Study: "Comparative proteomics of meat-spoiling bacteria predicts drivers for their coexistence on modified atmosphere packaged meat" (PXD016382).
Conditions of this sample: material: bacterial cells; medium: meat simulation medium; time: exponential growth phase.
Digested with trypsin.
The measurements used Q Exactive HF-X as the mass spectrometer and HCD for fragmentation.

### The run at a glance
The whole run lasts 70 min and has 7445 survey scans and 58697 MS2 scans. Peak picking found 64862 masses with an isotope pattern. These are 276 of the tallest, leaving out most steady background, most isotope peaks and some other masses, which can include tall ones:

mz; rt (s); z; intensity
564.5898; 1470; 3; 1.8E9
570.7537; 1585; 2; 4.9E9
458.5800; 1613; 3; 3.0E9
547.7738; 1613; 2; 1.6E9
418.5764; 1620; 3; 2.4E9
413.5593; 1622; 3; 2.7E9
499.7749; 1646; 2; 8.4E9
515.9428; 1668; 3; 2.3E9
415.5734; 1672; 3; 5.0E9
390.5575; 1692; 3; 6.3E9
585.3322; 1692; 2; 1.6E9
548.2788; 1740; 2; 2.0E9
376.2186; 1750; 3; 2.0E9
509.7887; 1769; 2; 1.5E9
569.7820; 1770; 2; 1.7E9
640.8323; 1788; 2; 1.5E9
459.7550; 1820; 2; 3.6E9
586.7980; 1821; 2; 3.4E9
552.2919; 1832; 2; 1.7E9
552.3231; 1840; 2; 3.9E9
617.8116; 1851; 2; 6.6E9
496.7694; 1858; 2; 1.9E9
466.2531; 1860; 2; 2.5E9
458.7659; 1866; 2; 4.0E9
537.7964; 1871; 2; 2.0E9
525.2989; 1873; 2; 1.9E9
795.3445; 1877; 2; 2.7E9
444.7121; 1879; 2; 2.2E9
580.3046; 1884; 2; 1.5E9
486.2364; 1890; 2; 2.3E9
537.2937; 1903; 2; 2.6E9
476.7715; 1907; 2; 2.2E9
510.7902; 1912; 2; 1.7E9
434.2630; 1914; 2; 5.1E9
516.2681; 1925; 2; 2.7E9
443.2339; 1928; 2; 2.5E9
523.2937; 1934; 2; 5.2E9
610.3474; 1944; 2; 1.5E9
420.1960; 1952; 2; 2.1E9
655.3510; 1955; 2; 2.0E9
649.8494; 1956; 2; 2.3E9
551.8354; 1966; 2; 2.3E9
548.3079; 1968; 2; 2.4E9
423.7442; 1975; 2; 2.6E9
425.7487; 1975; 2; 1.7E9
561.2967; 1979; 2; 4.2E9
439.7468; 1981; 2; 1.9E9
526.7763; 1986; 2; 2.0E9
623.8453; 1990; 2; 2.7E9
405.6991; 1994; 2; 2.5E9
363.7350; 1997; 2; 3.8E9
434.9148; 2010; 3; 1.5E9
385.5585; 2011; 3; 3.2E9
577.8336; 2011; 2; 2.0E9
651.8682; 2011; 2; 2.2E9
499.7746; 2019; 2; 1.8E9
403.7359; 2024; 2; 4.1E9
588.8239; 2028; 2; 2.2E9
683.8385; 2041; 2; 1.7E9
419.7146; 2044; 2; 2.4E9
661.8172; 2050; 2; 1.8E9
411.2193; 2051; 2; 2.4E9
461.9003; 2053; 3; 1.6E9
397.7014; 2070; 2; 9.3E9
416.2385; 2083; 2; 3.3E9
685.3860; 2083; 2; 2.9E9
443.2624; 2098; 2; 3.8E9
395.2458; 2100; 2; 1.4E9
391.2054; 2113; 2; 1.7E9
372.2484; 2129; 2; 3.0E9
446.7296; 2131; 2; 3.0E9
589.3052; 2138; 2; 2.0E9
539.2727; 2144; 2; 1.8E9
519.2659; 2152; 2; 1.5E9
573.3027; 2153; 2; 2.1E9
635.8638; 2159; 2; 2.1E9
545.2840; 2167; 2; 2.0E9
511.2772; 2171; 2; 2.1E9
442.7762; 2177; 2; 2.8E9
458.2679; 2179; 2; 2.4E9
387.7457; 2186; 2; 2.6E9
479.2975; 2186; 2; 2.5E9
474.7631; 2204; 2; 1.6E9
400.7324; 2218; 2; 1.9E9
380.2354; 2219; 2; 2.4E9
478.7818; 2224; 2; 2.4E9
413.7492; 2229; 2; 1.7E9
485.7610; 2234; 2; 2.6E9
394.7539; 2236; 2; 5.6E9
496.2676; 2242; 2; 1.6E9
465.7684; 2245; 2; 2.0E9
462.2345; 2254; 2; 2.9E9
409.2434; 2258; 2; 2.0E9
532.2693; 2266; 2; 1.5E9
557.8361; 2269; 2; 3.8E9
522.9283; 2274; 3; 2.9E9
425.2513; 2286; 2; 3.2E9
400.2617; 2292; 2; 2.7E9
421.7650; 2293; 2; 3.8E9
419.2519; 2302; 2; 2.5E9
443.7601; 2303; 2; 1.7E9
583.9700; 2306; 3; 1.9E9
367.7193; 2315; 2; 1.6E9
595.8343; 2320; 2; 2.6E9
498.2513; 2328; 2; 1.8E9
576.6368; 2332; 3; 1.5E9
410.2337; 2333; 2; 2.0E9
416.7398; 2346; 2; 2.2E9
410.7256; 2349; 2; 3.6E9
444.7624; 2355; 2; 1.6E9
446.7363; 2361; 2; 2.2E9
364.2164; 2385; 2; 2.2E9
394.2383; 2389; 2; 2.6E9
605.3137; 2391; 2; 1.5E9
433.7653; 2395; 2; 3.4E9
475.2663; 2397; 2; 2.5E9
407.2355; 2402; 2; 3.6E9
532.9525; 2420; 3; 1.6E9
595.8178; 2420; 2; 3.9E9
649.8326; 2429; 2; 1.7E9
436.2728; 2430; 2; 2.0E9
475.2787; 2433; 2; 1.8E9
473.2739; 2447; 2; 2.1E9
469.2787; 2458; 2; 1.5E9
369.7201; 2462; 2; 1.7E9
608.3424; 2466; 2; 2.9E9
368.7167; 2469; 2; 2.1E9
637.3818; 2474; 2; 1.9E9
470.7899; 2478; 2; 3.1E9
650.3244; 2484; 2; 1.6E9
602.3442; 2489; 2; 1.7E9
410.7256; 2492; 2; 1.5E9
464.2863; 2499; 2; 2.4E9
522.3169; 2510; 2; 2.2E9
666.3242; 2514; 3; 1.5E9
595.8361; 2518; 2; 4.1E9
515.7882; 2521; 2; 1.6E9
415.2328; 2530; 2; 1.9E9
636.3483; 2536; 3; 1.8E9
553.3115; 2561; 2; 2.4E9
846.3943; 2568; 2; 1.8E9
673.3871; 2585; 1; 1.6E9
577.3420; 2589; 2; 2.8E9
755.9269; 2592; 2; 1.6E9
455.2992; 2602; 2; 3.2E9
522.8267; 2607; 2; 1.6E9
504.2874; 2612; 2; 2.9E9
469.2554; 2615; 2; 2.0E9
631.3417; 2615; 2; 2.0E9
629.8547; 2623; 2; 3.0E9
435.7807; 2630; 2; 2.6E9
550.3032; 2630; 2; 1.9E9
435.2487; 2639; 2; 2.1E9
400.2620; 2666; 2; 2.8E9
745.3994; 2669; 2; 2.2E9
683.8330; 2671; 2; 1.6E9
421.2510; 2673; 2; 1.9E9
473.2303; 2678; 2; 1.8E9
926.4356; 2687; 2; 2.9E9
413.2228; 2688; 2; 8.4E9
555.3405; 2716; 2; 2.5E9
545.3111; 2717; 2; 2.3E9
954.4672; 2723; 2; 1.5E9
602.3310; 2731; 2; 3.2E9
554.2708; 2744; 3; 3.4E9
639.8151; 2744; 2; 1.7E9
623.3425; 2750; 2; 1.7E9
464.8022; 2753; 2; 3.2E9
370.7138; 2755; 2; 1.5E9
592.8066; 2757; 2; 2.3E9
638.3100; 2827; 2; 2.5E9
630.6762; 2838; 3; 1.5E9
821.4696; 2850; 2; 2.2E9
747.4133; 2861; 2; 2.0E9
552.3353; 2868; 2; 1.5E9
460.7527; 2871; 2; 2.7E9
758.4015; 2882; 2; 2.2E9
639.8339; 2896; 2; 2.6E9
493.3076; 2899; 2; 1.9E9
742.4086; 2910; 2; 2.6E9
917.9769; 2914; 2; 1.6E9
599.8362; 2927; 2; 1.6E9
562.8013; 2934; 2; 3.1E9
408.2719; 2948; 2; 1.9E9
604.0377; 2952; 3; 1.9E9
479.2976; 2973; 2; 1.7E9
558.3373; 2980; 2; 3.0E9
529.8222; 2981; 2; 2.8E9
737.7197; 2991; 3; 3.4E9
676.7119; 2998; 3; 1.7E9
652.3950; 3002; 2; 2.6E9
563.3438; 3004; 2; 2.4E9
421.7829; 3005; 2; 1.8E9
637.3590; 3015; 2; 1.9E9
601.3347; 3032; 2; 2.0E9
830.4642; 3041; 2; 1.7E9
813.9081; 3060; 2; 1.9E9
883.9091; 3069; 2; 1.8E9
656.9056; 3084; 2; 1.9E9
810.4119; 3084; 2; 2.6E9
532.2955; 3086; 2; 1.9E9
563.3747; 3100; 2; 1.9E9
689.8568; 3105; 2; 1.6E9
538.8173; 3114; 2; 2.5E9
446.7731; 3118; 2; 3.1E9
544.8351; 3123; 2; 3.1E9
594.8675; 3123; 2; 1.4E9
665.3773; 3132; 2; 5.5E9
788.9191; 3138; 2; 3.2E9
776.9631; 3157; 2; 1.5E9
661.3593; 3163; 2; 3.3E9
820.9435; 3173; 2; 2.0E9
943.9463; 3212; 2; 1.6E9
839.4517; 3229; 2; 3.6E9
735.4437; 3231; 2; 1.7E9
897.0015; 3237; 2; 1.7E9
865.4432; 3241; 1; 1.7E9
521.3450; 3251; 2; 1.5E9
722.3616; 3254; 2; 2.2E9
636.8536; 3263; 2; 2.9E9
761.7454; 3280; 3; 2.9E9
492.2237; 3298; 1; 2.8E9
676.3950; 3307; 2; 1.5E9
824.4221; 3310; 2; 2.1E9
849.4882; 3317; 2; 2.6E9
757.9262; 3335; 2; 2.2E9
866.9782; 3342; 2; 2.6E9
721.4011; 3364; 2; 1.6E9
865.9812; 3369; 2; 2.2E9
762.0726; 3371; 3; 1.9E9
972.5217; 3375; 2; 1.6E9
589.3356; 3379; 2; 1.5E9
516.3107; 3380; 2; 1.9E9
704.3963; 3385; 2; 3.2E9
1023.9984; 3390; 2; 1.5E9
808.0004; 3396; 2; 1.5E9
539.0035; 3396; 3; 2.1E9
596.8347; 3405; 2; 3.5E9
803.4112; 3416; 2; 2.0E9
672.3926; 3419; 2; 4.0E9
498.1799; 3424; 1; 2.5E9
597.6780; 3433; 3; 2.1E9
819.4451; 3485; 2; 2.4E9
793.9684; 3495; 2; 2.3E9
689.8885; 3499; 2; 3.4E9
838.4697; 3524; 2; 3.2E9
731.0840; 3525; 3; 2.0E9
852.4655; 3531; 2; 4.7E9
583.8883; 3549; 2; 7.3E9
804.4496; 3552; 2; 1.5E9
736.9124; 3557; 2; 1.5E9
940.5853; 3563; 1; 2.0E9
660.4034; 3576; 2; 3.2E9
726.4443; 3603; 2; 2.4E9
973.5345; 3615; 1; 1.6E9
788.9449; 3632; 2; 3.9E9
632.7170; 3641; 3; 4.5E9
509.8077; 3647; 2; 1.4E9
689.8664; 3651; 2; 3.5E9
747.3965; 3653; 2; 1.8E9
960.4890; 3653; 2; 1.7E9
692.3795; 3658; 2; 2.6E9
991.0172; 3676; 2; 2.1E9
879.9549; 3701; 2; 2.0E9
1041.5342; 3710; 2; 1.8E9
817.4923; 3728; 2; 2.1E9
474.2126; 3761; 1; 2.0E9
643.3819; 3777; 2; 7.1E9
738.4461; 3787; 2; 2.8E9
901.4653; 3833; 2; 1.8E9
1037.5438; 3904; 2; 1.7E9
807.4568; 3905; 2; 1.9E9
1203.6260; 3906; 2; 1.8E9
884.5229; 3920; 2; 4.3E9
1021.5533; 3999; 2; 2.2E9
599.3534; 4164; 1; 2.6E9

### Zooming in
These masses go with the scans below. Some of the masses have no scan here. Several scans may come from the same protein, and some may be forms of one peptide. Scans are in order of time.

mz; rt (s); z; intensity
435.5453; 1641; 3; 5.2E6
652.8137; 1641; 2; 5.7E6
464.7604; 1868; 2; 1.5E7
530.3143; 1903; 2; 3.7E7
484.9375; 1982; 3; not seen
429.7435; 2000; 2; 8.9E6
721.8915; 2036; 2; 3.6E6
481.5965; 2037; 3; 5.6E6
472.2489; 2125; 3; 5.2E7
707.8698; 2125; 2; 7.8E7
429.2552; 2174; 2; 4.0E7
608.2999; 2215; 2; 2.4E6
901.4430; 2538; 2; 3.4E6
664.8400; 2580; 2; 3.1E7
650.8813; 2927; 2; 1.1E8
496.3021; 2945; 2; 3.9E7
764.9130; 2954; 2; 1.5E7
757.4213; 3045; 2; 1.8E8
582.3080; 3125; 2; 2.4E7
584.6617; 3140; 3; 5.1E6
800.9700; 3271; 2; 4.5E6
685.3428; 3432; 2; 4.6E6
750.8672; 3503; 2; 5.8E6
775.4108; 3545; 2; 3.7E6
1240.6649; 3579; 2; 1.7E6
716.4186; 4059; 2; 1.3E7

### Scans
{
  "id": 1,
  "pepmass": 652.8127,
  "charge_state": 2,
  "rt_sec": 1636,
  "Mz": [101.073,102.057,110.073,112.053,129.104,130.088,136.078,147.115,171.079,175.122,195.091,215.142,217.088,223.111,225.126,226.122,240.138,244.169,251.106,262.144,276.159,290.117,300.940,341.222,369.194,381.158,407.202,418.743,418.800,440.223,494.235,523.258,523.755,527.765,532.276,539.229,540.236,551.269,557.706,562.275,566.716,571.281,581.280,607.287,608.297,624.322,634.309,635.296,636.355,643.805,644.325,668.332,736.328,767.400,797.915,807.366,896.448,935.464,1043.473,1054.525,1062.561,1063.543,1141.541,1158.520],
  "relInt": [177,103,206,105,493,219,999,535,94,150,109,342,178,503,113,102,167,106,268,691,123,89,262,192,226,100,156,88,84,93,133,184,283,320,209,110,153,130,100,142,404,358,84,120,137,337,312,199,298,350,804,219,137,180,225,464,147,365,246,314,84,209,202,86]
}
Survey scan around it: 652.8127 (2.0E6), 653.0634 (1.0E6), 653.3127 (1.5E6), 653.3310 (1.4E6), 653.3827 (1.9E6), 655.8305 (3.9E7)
Potential peptides:
1. YSGTEVKYDDK (confidence 99%)
Protein: Co-chaperonin GroES (groES, A0A2X0S2Z3)
Interpreted peaks:
  102.057 immonium E
  129.104 y1-H2O
  130.088 y1-NH3
  136.078 immonium Y
  147.115 y1
  223.111 a2
  251.106 b2
  262.144 y2
  290.117 b3-H2O
  440.223 y7-NH3²⁺
  527.765 y9²⁺
  540.236 y4
  562.275 y10-H2O²⁺
  571.281 y10²⁺
  643.805 prec-H2O²⁺
  668.332 y5
  767.400 y6
  896.448 y7
  1043.473 b9
  1054.525 y9
  1141.541 y10
  1158.520 b10
Looks chimeric with: EIQKAEAEMEK, charge 2, m/z 653.33; its peaks: y2 276.159, y3 407.202, y5 607.287, y6 736.328, y7 807.366, y8 935.464

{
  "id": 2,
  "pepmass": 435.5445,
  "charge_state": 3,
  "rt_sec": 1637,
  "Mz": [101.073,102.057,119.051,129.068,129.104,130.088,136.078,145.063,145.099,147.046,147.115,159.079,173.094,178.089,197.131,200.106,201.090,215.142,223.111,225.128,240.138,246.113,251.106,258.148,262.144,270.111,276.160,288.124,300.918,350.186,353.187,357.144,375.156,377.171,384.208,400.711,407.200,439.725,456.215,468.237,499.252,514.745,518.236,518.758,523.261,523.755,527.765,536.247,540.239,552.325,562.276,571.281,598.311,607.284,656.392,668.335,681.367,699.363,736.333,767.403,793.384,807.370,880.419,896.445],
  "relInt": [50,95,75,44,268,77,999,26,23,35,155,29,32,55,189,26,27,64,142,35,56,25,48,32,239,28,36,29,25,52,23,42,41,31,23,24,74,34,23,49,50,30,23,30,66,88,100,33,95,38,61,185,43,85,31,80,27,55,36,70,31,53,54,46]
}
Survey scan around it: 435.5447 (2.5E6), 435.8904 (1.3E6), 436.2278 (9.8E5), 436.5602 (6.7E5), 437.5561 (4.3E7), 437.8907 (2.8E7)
The same neutral mass as scan 1, in a different charge state and at about the same time. The peaks in common include scan 1's y1, y2, y4, y5, y6, y7, y9²⁺ and y10²⁺.
Potential peptides:
1. YSGTEVKYDDK (confidence 99%)
Protein: Co-chaperonin GroES (groES, A0A2X0S2Z3)
Interpreted peaks:
  102.057 immonium E
  129.104 y1-H2O
  130.088 y1-NH3
  136.078 immonium Y
  145.063 int SG
  147.115 y1
  159.079 int GT
  223.111 a2
  246.113 int SGT
  251.106 b2
  262.144 y2
  270.111 int GTE-H2O
  288.124 int GTE
  375.156 int SGTE
  377.171 y3
  384.208 y6²⁺
  439.725 y7-H2O²⁺
  456.215 b8-NH3²⁺
  499.252 y8²⁺
  518.758 y9-H2O²⁺
  527.765 y9²⁺
  540.239 y4
  562.276 y10-H2O²⁺
  571.281 y10²⁺
  668.335 y5
  767.403 y6
  896.445 y7
Looks chimeric with: EIQKAEAEMEK, charge 3, m/z 435.89; its peaks: y2 276.160, y3 407.200, y4 536.247, y5 607.284, y6 736.333, y7 807.370

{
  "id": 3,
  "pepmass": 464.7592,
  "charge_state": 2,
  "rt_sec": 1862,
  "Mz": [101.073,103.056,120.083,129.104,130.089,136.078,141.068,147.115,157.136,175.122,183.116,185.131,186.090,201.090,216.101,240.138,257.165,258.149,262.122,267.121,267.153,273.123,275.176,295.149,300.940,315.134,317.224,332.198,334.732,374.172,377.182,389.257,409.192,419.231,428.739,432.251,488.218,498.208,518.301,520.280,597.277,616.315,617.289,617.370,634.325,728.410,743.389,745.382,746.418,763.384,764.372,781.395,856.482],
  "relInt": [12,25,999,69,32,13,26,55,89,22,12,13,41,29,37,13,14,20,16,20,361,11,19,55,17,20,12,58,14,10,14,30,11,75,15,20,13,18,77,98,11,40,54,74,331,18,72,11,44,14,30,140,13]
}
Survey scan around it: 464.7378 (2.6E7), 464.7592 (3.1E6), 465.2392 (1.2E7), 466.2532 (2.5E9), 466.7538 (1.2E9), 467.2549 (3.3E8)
Potential peptides: unassigned

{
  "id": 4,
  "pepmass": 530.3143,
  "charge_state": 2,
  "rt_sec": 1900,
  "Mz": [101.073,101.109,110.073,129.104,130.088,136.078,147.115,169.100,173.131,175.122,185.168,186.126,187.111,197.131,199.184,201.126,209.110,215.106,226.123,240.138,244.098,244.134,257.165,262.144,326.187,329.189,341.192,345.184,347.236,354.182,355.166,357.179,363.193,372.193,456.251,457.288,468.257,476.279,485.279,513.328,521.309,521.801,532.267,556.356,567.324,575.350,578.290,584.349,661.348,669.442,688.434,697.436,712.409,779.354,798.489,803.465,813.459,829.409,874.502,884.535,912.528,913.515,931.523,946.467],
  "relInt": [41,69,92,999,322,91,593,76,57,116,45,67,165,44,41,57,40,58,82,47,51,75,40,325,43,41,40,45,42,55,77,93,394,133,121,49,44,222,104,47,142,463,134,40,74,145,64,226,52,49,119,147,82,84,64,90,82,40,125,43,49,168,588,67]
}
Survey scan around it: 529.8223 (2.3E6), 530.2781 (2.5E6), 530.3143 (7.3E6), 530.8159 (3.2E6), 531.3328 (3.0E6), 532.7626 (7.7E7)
Potential peptides:
1. KGADIVITDK (confidence 99%)
Protein: Class A sortase (CNY62_08550, A0A1D2LW14)
Interpreted peaks:
  101.109 a1
  129.104 y1-H2O
  130.088 y1-NH3
  147.115 y1
  169.100 b2-NH3
  186.126 b2
  240.138 b3-NH3
  244.098 int GAD
  244.134 y2-H2O
  257.165 b3
  262.144 y2
  345.184 y3-H2O
  354.182 b4-H2O
  355.166 b4-NH3
  357.179 int GADI
  363.193 y3
  372.193 b4
  468.257 b5-NH3
  476.279 y4
  485.279 b5
  521.309 prec-H2O²⁺
  521.801 prec-NH3²⁺
  556.356 a6
  567.324 b6-NH3
  575.350 y5
  584.349 b6
  669.442 a7
  688.434 y6
  697.436 b7
  798.489 b8
  803.465 y7
  874.502 y8
  913.515 b9
  931.523 y9

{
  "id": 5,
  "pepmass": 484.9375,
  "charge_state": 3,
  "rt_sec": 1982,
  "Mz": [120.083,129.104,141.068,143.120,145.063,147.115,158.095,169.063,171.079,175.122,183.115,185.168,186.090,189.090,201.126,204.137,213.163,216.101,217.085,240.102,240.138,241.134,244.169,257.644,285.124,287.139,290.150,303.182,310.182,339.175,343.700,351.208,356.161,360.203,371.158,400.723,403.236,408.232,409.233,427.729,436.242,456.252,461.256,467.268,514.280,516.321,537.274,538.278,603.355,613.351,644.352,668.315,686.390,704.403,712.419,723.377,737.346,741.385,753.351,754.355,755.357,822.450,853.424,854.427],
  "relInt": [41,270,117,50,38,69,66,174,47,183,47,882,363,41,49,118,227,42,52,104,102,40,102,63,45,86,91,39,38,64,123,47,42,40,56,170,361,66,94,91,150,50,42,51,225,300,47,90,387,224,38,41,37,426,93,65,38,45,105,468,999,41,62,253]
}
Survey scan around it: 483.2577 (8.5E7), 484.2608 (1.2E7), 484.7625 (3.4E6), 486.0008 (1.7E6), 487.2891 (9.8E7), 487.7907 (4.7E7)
Potential peptides:
1. EKPSEGIVVAT(-18.01)GAGR (confidence 30%)
Protein: Co-chaperonin GroES (groES, A0A2X0S2Z3), if the peptide is right
Interpreted peaks:
  158.095 y1-NH3
  175.122 y1
  240.138 b2-H2O
  257.644 y6²⁺
  303.182 y3
  360.203 y4
  514.280 y6
  613.351 y7
  712.419 y8
  723.377 b7-H2O
  741.385 b7
  822.450 b8-H2O

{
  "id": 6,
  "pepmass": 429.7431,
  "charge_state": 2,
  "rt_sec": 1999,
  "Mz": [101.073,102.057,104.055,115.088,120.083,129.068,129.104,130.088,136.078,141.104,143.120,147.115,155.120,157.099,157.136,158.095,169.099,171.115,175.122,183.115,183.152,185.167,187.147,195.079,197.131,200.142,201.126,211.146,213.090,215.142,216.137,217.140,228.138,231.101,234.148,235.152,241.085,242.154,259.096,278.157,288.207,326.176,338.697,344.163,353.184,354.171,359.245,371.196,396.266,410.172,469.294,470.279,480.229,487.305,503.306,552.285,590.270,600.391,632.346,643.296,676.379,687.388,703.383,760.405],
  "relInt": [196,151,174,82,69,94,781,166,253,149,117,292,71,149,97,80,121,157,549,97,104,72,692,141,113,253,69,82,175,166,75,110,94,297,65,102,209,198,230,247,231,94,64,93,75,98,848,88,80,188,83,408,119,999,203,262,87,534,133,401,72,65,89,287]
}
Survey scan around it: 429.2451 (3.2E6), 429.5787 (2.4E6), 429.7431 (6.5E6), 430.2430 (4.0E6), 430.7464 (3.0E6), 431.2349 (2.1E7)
Potential peptides:
1. EEIQALR (confidence 95%)
Protein: Cation:proton antiporter (CNY62_07475, A0A291KGP4)
Interpreted peaks:
  101.073 immonium Q
  102.057 a1
  158.095 y1-NH3
  175.122 y1
  231.101 a2
  241.085 b2-H2O
  259.096 b2
  288.207 y2
  353.184 int EIQ-H2O
  354.171 b3-H2O
  359.245 y3
  371.196 int EIQ
  469.294 y4-H2O
  470.279 y4-NH3
  487.305 y4
  600.391 y5

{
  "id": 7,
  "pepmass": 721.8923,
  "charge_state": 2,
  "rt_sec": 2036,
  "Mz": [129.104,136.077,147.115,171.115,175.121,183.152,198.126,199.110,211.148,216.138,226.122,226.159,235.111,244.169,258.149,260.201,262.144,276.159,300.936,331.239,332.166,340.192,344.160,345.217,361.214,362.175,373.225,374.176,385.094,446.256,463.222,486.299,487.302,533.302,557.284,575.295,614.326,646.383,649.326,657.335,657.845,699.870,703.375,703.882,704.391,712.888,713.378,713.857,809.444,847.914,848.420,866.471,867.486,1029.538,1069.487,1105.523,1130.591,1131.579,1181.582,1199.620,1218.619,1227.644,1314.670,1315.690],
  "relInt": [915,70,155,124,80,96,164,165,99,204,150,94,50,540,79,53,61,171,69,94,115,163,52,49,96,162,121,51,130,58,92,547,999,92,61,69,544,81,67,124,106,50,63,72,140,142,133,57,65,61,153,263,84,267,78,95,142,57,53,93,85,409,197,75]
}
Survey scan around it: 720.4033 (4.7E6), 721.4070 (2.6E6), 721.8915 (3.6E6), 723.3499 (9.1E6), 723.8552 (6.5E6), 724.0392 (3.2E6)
Potential peptides:
1. KSPTYGYITSTPK (confidence 99%)
Protein: fructokinase (CNY62_00330, A0A1D2LYI5)
Interpreted peaks:
  129.104 y1-H2O
  136.077 immonium Y
  147.115 y1
  198.126 b2-H2O
  199.110 b2-NH3
  216.138 b2
  226.159 y2-H2O
  244.169 y2
  345.217 y3
  362.175 int PTY
  533.302 y5
  557.284 y10-NH3²⁺
  614.326 y11²⁺
  646.383 y6
  649.326 y12-NH3²⁺
  657.845 y12²⁺
  712.888 prec-H2O²⁺
  713.378 prec-NH3²⁺
  809.444 y7
  866.471 y8
  1029.538 y9
  1130.591 y10
  1199.620 b11
  1227.644 y11
  1314.670 y12

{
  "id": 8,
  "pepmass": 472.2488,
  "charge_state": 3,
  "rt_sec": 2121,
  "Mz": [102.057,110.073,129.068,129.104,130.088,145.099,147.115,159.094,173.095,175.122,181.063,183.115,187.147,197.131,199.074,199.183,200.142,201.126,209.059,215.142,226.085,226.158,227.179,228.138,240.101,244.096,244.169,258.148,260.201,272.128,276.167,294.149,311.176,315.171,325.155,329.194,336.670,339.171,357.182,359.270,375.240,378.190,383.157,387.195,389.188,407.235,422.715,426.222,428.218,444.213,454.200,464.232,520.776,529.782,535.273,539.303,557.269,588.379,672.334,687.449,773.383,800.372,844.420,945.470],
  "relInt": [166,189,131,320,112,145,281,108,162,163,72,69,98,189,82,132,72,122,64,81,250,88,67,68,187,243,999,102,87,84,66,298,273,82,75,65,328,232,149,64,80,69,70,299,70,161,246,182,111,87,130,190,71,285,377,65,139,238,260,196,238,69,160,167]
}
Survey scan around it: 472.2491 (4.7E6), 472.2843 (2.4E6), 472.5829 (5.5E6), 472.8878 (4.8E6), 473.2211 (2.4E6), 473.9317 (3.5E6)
Potential peptides:
1. ENIITATHC(+57.02)VTR (confidence 99%)
Protein: PTS trehalose transporter subunit IIBC (CNY62_07265, A0A1D2LGH0)
Interpreted peaks:
  102.057 a1
  110.073 immonium H
  145.099 int TA-CO
  173.095 int TA
  175.122 y1
  183.115 int VT-H2O
  187.147 int IT-CO
  197.131 int IT-H2O
  199.183 int II-CO
  200.142 int NI-CO
  201.126 int VT
  215.142 int IT
  226.085 b2-H2O
  227.179 int II
  228.138 int NI
  244.096 b2
  276.167 y2
  336.670 y5²⁺
  339.171 b3-H2O
  357.182 b3
  375.240 y3
  378.190 y6-H2O²⁺
  387.195 y6²⁺
  422.715 y7²⁺
  464.232 y8-H2O²⁺
  520.776 y9-H2O²⁺
  529.782 y9²⁺
  535.273 y4
  672.334 y5
  773.383 y6
  844.420 y7
  945.470 y8

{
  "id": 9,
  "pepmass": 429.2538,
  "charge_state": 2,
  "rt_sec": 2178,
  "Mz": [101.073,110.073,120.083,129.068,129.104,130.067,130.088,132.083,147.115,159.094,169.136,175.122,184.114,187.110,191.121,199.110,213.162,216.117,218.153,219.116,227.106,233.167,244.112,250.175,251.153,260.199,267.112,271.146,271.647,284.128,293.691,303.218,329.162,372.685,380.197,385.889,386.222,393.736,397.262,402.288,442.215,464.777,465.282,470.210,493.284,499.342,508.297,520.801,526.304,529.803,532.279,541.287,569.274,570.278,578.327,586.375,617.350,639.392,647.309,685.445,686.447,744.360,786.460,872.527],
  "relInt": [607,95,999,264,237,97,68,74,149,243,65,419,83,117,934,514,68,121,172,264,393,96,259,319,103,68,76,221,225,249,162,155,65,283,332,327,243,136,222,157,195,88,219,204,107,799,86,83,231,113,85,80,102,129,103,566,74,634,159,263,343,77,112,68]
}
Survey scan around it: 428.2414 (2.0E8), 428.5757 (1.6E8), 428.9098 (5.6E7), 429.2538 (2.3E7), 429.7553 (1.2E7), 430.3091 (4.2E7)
Potential peptides:
1. AFLEHLK (confidence 99%)
Protein: Transcriptional regulator CtsR (CNY62_06325, A0A291C1A4)
Interpreted peaks:
  110.073 immonium H
  120.083 immonium F
  129.104 y1-H2O
  130.088 y1-NH3
  147.115 y1
  191.121 a2
  219.116 b2
  260.199 y2
  380.197 int LEH
  393.736 y6²⁺
  397.262 y3
  493.284 int LEHL
  508.297 y4-H2O
  526.304 y4
  639.392 y5
  786.460 y6
Looks chimeric with: GAPEGWVSPVKR, charge 3, m/z 428.24; its peaks: b2 129.068, y1 175.122, y2 303.218, y3 402.288, y4 499.342, y5 586.375, y6 685.445

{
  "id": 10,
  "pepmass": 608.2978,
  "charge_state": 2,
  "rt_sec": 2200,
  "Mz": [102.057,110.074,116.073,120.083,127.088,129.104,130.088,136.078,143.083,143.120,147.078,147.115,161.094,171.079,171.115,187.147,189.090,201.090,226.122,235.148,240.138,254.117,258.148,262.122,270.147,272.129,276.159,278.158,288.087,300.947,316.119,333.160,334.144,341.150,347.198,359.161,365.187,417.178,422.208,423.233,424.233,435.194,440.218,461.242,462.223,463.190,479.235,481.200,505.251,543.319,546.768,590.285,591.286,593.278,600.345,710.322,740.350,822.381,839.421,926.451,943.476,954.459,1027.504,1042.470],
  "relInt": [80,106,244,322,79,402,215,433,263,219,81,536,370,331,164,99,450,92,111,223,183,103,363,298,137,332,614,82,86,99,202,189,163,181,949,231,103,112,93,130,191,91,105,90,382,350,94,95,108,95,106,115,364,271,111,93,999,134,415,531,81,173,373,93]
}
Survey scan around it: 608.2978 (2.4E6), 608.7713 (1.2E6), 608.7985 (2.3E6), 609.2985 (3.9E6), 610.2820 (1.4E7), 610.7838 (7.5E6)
Potential peptides:
1. STTSVFNNSMK (confidence 99%)
Protein: Class A sortase (CNY62_08550, A0A1D2LW14)
Interpreted peaks:
  120.083 immonium F
  129.104 y1-H2O
  130.088 y1-NH3
  147.115 y1
  161.094 a2
  171.079 b2-H2O
  189.090 b2
  272.129 b3-H2O
  278.158 y2
  359.161 b4-H2O
  365.187 y3
  479.235 y4
  505.251 y9-H2O²⁺
  593.278 y5
  740.350 y6
  839.421 y7
  926.451 y8
  1027.504 y9

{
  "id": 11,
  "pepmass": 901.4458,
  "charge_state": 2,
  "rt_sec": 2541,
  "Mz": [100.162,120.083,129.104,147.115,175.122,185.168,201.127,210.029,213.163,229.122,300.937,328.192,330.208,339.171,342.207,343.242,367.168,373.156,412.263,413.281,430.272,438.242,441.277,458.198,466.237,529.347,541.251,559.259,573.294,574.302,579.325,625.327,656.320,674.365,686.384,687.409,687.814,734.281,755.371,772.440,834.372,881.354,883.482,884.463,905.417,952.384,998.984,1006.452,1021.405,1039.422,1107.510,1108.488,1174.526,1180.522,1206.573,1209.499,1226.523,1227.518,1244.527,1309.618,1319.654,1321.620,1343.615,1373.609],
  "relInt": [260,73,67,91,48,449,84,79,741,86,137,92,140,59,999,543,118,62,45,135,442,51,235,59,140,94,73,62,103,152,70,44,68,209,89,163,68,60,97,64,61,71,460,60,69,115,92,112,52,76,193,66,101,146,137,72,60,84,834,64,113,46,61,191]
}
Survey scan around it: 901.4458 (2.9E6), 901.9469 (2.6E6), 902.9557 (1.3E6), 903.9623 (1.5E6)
Potential peptides: no reliable match

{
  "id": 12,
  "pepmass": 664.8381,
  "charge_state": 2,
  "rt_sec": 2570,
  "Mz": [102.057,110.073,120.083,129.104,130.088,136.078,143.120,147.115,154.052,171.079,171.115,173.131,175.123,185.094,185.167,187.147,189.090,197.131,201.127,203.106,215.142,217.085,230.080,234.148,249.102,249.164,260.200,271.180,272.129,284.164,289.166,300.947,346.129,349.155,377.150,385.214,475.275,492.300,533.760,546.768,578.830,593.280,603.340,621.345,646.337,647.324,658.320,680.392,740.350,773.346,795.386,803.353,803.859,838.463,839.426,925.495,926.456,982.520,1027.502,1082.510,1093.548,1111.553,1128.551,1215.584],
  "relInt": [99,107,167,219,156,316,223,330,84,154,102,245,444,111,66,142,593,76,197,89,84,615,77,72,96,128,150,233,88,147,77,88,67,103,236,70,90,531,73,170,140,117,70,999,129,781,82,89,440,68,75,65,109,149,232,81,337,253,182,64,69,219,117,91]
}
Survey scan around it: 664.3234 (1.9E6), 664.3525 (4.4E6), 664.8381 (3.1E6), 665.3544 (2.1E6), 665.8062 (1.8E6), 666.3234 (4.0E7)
Against scan 10, this peptide measures about 113.08 Da heavier. Shared peaks include scan 10's y1, y5, y6, y7, y8 and y9.
Potential peptides:
1. LSTTSVFNNSMK (confidence 99%)
Protein: Class A sortase (CNY62_08550, A0A1D2LW14)
Interpreted peaks:
  120.083 immonium F
  129.104 y1-H2O
  130.088 y1-NH3
  147.115 y1
  173.131 a2
  201.127 b2
  284.164 b3-H2O
  385.214 b4-H2O
  593.280 y5
  740.350 y6
  839.426 y7
  926.456 y8
  1027.502 y9
  1128.551 y10
  1215.584 y11

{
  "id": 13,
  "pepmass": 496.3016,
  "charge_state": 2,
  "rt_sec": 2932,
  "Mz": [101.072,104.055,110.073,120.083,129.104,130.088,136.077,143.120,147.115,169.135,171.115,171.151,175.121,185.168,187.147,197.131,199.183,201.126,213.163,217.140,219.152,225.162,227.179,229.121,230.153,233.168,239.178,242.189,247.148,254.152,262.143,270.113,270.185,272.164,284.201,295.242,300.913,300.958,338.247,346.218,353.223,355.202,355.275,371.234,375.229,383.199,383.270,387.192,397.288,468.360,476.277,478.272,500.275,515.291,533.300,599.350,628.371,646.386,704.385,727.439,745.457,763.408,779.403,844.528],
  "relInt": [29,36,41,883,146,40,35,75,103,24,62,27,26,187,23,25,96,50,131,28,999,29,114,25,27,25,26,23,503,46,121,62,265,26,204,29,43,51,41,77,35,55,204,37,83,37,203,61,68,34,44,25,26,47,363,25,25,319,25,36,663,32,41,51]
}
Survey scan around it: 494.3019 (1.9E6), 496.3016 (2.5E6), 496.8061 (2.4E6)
Potential peptides:
1. FVVIGTLDK (confidence 99%)
Protein: Class A sortase (CNY62_08550, A0A1D2LW14)
Interpreted peaks:
  120.083 immonium F
  129.104 y1-H2O
  130.088 y1-NH3
  143.120 int IG-CO
  147.115 y1
  171.115 int IG
  185.168 int VI-CO
  201.126 int LD-CO
  213.163 int VI
  219.152 a2
  229.121 int LD
  247.148 b2
  254.152 int IGT-H2O
  262.143 y2
  270.185 int VIG
  272.164 int IGT
  346.218 b3
  371.234 int VIGT
  375.229 y3
  387.192 int GTLD
  476.277 y4
  515.291 y5-H2O
  533.300 y5
  628.371 y6-H2O
  646.386 y6
  727.439 y7-H2O
  745.457 y7
  844.528 y8

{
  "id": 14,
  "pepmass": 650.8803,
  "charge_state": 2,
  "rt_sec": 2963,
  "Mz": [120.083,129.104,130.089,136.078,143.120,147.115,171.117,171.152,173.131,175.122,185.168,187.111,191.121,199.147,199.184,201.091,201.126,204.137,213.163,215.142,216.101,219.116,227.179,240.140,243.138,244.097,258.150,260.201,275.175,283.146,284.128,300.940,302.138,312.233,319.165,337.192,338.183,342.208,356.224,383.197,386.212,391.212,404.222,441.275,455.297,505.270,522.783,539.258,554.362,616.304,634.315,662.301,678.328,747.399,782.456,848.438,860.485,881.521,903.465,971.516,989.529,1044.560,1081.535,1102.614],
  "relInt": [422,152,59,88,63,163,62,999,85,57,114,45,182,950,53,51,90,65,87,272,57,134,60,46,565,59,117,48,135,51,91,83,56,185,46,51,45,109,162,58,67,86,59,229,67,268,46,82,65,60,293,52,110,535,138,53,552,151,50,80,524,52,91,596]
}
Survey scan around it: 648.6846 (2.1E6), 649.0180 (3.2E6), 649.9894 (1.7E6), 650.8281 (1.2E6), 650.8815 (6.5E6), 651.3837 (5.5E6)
Potential peptides:
1. VVIEIIETEQK (confidence 99%)
Protein: Co-chaperonin GroES (groES, A0A2X0S2Z3)
Interpreted peaks:
  129.104 y1-H2O
  130.089 y1-NH3
  147.115 y1
  171.152 a2
  185.168 int VI-CO
  199.147 b2
  199.184 int II-CO
  213.163 int VI
  215.142 int IE-CO
  227.179 int II
  243.138 int IE
  258.150 y2-NH3
  275.175 y2
  312.233 b3
  342.208 int VIE
  356.224 int IEI
  386.212 y3-H2O
  404.222 y3
  441.275 b4
  505.270 y4
  554.362 b5
  616.304 y5-H2O
  634.315 y5
  747.399 y6
  860.485 y7
  971.516 y8-H2O
  989.529 y8
  1102.614 y9

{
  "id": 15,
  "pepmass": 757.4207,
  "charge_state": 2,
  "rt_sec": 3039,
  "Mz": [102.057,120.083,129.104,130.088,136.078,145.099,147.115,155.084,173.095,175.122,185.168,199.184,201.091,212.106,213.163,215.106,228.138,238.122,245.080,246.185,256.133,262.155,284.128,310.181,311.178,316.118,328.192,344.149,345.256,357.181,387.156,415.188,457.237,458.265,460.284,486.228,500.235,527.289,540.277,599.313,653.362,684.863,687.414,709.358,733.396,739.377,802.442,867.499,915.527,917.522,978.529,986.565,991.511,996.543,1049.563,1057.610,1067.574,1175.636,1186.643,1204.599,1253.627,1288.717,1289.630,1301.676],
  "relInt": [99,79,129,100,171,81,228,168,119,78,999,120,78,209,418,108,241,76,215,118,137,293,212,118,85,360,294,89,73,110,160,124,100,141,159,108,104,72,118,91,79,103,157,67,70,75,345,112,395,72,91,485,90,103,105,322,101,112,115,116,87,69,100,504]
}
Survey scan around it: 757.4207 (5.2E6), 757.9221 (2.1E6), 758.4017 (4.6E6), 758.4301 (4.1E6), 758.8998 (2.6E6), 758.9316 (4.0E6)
Potential peptides:
1. IVDEAALDNIDVVK (confidence 99%)
Protein: PTS trehalose transporter subunit IIBC (CNY62_07265, A0A1D2LGH0)
Interpreted peaks:
  102.057 immonium E
  129.104 y1-H2O
  130.088 y1-NH3
  147.115 y1
  173.095 int EA-CO
  185.168 a2
  201.091 int EA
  213.163 b2
  215.106 int VD
  228.138 int NI
  245.080 int DE
  246.185 y2
  310.181 b3-H2O
  316.118 int DEA
  328.192 b3
  344.149 int VDE
  345.256 y3
  387.156 int DEAA
  415.188 int VDEA
  457.237 b4
  458.265 y8²⁺
  460.284 y4
  599.313 b6
  687.414 y6
  802.442 y7
  915.527 y8
  986.565 y9
  1057.610 y10
  1186.643 y11
  1301.676 y12

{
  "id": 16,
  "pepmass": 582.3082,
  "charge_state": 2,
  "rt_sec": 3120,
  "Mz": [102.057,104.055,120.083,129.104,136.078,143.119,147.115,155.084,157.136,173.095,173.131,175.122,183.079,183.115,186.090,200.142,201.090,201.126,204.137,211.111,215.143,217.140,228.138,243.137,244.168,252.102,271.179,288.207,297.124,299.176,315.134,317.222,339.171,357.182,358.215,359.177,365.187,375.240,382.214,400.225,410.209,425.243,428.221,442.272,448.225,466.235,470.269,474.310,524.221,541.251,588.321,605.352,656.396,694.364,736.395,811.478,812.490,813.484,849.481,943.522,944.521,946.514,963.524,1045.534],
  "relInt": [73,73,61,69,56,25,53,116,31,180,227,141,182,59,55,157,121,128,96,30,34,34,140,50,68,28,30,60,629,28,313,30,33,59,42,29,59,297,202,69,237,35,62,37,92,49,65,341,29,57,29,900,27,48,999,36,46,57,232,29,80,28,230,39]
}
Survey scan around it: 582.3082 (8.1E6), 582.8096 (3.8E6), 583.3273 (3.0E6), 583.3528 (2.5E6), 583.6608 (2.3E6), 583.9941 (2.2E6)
Potential peptides:
1. EANLMMVSLR (confidence 99%)
Protein: Transcriptional regulator CtsR (CNY62_06325, A0A291C1A4)
Interpreted peaks:
  102.057 a1
  104.055 immonium M
  173.095 a2
  173.131 int SL-CO
  175.122 y1
  183.079 b2-H2O
  183.115 int SL-H2O
  186.090 int AN
  200.142 int NL-CO
  201.090 b2
  201.126 int SL
  228.138 int NL
  271.179 y2-NH3
  288.207 y2
  297.124 b3-H2O
  299.176 int ANL
  315.134 b3
  358.215 y3-NH3
  359.177 int NLM
  375.240 y3
  400.225 a4
  410.209 b4-H2O
  425.243 y7²⁺
  428.221 b4
  474.310 y4
  541.251 b5-H2O
  588.321 y5-NH3
  605.352 y5
  736.395 y6
  849.481 y7
  963.524 y8

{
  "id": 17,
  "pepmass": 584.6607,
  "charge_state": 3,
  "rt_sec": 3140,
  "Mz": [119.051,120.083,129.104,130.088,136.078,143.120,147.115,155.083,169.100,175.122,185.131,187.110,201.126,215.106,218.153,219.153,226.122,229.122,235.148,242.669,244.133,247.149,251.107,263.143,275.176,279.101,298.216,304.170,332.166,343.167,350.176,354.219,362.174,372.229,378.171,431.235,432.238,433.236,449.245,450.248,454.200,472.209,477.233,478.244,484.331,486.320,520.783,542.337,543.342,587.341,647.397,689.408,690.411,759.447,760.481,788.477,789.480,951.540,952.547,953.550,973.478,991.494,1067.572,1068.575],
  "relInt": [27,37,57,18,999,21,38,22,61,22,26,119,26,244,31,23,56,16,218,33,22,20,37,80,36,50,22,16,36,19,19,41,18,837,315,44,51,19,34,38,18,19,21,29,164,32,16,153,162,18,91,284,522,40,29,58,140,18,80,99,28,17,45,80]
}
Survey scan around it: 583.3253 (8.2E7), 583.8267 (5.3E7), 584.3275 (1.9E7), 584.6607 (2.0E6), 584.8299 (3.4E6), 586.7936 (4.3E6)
Potential peptides:
1. KVMDISESTLYPVLR selected as M+1 (confidence 55%)
Protein: PadR family transcriptional regulator (BTBSAS_30052, A0A1D2K9E2), if the peptide is right
Interpreted peaks:
  136.078 immonium Y
  175.122 y1
  242.669 y4²⁺
  372.229 y6-NH3²⁺
  484.331 y4
  647.397 y5
  760.481 y6
  973.478 b9-H2O
  991.494 b9

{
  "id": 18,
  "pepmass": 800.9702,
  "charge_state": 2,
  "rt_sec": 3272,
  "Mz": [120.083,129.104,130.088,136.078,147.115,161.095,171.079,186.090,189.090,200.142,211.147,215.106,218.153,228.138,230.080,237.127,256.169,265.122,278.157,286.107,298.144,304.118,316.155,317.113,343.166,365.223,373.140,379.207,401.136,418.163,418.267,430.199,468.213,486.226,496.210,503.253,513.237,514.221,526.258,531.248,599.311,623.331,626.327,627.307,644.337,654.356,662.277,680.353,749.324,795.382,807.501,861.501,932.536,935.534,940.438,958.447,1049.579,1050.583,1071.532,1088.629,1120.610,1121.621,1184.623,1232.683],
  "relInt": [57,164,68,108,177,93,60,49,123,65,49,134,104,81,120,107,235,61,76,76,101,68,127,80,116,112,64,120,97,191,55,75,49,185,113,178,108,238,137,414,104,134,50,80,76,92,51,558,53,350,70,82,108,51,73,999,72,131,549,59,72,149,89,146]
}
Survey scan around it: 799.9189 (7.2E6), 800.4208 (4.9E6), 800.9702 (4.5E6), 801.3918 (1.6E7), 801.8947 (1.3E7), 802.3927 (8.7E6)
Potential peptides:
1. AAIIGSGVAGC(+57.02)IITVAK (confidence 90%)
Protein: PTS trehalose transporter subunit IIBC (CNY62_07265, A0A1D2LGH0)
Interpreted peaks:
  129.104 y1-H2O
  130.088 y1-NH3
  147.115 y1
  200.142 y2-H2O
  218.153 y2
  256.169 b3
  861.501 y8
  932.536 y9
  1088.629 y11
  1232.683 y13

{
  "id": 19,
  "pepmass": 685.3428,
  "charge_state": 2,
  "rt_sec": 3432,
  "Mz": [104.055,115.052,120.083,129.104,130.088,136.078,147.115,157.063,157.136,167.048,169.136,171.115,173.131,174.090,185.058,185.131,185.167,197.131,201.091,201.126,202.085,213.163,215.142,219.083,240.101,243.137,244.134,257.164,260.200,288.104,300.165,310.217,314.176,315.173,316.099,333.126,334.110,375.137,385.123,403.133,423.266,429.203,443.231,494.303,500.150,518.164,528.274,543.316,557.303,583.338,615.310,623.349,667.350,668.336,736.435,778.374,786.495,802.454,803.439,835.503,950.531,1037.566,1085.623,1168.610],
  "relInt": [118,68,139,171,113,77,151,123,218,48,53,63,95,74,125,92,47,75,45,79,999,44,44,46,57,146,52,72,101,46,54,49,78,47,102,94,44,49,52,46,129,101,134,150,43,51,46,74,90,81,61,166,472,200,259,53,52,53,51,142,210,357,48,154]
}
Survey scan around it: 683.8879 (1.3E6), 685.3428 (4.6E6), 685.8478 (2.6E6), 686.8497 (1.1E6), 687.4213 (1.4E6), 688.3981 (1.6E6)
Potential peptides:
1. SNMSDVIEAYIK (confidence 90%)
Protein: Transcriptional regulator CtsR (CNY62_06325, A0A291C1A4)
Interpreted peaks:
  104.055 immonium M
  129.104 y1-H2O
  130.088 y1-NH3
  136.078 immonium Y
  147.115 y1
  174.090 a2
  185.058 b2-NH3
  185.167 int VI-CO
  201.091 int EA
  202.085 b2
  213.163 int VI
  215.142 int IE-CO
  219.083 int MS
  243.137 int IE
  260.200 y2
  314.176 int IEA
  316.099 b3-NH3
  333.126 b3
  334.110 int MSD
  403.133 b4-NH3
  423.266 y3
  494.303 y4
  518.164 b5-NH3
  623.349 y5
  736.435 y6
  835.503 y7
  950.531 y8
  1037.566 y9
  1168.610 y10

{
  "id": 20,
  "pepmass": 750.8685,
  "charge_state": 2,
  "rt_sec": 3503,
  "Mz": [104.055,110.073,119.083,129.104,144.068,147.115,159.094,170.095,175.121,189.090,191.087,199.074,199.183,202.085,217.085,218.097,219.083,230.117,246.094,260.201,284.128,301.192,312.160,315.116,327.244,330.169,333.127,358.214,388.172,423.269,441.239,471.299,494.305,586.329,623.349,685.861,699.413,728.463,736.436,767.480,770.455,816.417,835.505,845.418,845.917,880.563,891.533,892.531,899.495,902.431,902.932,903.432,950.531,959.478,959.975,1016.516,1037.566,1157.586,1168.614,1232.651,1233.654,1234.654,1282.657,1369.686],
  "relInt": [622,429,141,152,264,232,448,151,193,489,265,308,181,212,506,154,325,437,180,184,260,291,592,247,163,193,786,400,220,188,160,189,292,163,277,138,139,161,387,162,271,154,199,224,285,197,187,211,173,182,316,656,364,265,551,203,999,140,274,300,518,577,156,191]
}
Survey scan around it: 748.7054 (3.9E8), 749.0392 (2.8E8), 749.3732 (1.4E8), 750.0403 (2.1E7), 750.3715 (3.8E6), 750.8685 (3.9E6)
Against scan 19, this peptide measures about 131.05 Da heavier. Shared peaks include scan 19's y3, y4, y5, y6, y7, y8, y9 and y10. Shifted by that mass: that scan's b2 to 333.127 (b3 here).
Potential peptides:
1. MSNMSDVIEAYIK (confidence 99%)
Protein: Transcriptional regulator CtsR (CNY62_06325, A0A291C1A4)
Interpreted peaks:
  104.055 immonium M
  129.104 y1-H2O
  147.115 y1
  191.087 a2
  219.083 b2
  260.201 y2
  315.116 b3-H2O
  333.127 b3
  423.269 y3
  494.305 y4
  623.349 y5
  736.436 y6
  835.505 y7
  950.531 y8
  1037.566 y9
  1168.614 y10
  1282.657 y11
  1369.686 y12

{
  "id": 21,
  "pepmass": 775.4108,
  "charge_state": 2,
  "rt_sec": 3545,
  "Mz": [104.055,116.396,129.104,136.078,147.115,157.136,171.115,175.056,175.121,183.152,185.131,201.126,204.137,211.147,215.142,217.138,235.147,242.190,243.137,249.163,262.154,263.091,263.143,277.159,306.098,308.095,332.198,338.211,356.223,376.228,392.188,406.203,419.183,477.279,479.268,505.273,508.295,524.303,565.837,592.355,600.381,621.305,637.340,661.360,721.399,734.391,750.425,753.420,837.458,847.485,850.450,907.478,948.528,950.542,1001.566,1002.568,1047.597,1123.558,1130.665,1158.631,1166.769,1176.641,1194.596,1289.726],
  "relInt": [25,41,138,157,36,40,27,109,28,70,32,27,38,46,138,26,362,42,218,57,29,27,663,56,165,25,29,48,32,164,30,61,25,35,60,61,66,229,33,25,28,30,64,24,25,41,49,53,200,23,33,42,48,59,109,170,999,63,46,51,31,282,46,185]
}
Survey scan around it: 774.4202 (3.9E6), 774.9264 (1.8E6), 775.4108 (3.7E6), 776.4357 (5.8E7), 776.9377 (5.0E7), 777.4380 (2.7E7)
Potential peptides:
1. ELLASEWEIFQGK (confidence 90%)
Protein: PadR family transcriptional regulator (BTBSAS_30052, A0A1D2K9E2)
Interpreted peaks:
  129.104 y1-H2O
  147.115 y1
  204.137 y2
  215.142 a2
  243.137 b2
  332.198 y3
  338.211 b3-H2O
  356.223 b3
  479.268 y4
  592.355 y5
  721.399 y6
  907.478 y7
  1123.558 y9
  1194.596 y10

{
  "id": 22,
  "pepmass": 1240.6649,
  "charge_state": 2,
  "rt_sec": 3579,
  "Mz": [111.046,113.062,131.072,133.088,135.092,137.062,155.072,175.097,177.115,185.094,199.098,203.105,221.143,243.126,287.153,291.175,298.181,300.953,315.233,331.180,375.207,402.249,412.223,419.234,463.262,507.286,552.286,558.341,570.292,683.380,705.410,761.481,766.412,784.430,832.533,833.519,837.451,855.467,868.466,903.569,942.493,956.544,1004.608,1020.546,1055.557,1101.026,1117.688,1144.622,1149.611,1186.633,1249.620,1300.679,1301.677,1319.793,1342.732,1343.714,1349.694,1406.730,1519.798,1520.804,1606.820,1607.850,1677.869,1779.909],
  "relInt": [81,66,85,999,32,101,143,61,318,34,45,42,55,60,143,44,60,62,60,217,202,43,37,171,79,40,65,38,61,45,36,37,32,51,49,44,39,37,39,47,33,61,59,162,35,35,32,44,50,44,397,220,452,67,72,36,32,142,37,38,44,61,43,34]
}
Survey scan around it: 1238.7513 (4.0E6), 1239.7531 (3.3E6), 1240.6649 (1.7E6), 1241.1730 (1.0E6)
Potential peptides:
1. SLAGTSALTASLGVTEPAM(+15.99)FGVNLR selected as M+1 (confidence 90%)
Protein: PTS trehalose transporter subunit IIBC (CNY62_07265, A0A1D2LGH0)
Interpreted peaks:
  402.249 y3
  412.223 b5-H2O
  558.341 y5
  570.292 b7-H2O
  683.380 b8-H2O
  705.410 y6
  784.430 b9-H2O
  855.467 b10-H2O
  942.493 b11-H2O
  956.544 y9-CH4SO
  1020.546 y9
  1055.557 b12-H2O
  1186.633 y11-CH4SO
  1349.694 y12
  1406.730 y13
  1519.798 y14
  1520.804 y14 M+1
  1606.820 y15
  1677.869 y16

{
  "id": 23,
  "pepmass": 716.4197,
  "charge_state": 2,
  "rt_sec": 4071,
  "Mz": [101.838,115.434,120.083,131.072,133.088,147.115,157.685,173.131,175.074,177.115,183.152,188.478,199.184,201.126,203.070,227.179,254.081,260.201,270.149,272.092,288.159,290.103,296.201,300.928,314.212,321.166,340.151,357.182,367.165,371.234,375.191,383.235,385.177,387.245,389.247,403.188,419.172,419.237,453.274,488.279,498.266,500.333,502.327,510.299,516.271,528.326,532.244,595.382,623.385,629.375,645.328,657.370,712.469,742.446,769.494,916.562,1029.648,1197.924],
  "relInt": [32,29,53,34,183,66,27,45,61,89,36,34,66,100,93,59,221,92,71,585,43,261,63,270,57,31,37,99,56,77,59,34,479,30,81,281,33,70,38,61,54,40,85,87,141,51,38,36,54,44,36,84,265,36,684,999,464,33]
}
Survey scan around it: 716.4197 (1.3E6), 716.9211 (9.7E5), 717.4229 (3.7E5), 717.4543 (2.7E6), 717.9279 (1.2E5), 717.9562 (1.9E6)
Potential peptides:
1. DSSLLFGPLLEIK (confidence 99%)
Protein: Class A sortase (CNY62_08550, A0A1D2LW14)
Interpreted peaks:
  120.083 immonium F
  147.115 y1
  173.131 int SL-CO
  175.074 a2
  199.184 int LL-CO
  201.126 int SL
  203.070 b2
  227.179 int LL
  260.201 y2
  270.149 int SSL-H2O
  272.092 b3-H2O
  288.159 int SSL
  290.103 b3
  296.201 int SLL-H2O
  314.212 int SLL
  371.234 y3-H2O
  375.191 a4
  385.177 b4-H2O
  389.247 y3
  403.188 b4
  453.274 int PLLE
  488.279 a5
  498.266 b5-H2O
  502.327 y4
  516.271 b5
  645.328 b6-H2O
  712.469 y6
  769.494 y7
  916.562 y8
  1029.648 y9

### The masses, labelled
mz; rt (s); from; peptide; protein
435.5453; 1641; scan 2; YSGTEVKYDDK; groES
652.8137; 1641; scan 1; YSGTEVKYDDK; groES
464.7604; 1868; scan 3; unknown; -
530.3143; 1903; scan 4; KGADIVITDK; Class A sortase (A0A1D2LW14)
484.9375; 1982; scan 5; EKPSEGIVVAT(-18.01)GAGR (only a guess); groES, if the peptide is right
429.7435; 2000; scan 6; EEIQALR; Cation:proton antiporter (A0A291KGP4)
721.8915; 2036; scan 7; KSPTYGYITSTPK; fructokinase (A0A1D2LYI5)
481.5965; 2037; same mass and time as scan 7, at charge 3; KSPTYGYITSTPK; fructokinase (A0A1D2LYI5)
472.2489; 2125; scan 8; ENIITATHC(+57.02)VTR; PTS trehalose transporter subunit IIBC (A0A1D2LGH0)
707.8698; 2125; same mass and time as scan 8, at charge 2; ENIITATHC(+57.02)VTR; PTS trehalose transporter subunit IIBC (A0A1D2LGH0)
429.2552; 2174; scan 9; AFLEHLK; Transcriptional regulator CtsR (A0A291C1A4)
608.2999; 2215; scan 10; STTSVFNNSMK; Class A sortase (A0A1D2LW14)
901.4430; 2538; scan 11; unknown; -
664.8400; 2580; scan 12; LSTTSVFNNSMK; Class A sortase (A0A1D2LW14)
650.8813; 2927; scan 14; VVIEIIETEQK; groES
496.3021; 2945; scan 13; FVVIGTLDK; Class A sortase (A0A1D2LW14)
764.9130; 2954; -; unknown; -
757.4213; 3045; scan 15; IVDEAALDNIDVVK; PTS trehalose transporter subunit IIBC (A0A1D2LGH0)
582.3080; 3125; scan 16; EANLMMVSLR; Transcriptional regulator CtsR (A0A291C1A4)
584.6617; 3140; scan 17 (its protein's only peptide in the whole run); KVMDISESTLYPVLR selected as M+1 (uncertain); PadR family transcriptional regulator (A0A1D2K9E2), if the peptide is right (rests on one peptide)
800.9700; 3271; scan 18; AAIIGSGVAGC(+57.02)IITVAK; PTS trehalose transporter subunit IIBC (A0A1D2LGH0)
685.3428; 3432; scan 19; SNMSDVIEAYIK; Transcriptional regulator CtsR (A0A291C1A4)
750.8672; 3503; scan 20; MSNMSDVIEAYIK; Transcriptional regulator CtsR (A0A291C1A4)
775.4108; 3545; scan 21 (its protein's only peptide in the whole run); ELLASEWEIFQGK; PadR family transcriptional regulator (A0A1D2K9E2) (rests on one peptide)
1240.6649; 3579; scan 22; SLAGTSALTASLGVTEPAM(+15.99)FGVNLR selected as M+1; PTS trehalose transporter subunit IIBC (A0A1D2LGH0)
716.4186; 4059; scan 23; DSSLLFGPLLEIK; Class A sortase (A0A1D2LW14)

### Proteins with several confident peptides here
- Scans 1, 2 and 14: 2 peptides of Co-chaperonin GroES (groES, A0A2X0S2Z3). These scans cover residues 9-19 and 69-79 of its 94 residues. Scan 5 may belong here too.
- Scans 4, 10, 12, 13 and 23: 5 peptides of Class A sortase (CNY62_08550, A0A1D2LW14). These scans cover residues 72-83, 140-162 and 207-215 of its 220 residues.
- Scans 8, 15, 18 and 22: 4 peptides of PTS trehalose transporter subunit IIBC (CNY62_07265, A0A1D2LGH0). These scans cover residues 19-30, 40-53, 373-397 and 404-420 of its 471 residues.
- Scans 9, 16, 19 and 20: 4 peptides of Transcriptional regulator CtsR (CNY62_06325, A0A291C1A4). These scans cover residues 3-15, 116-125 and 145-151 of its 154 residues.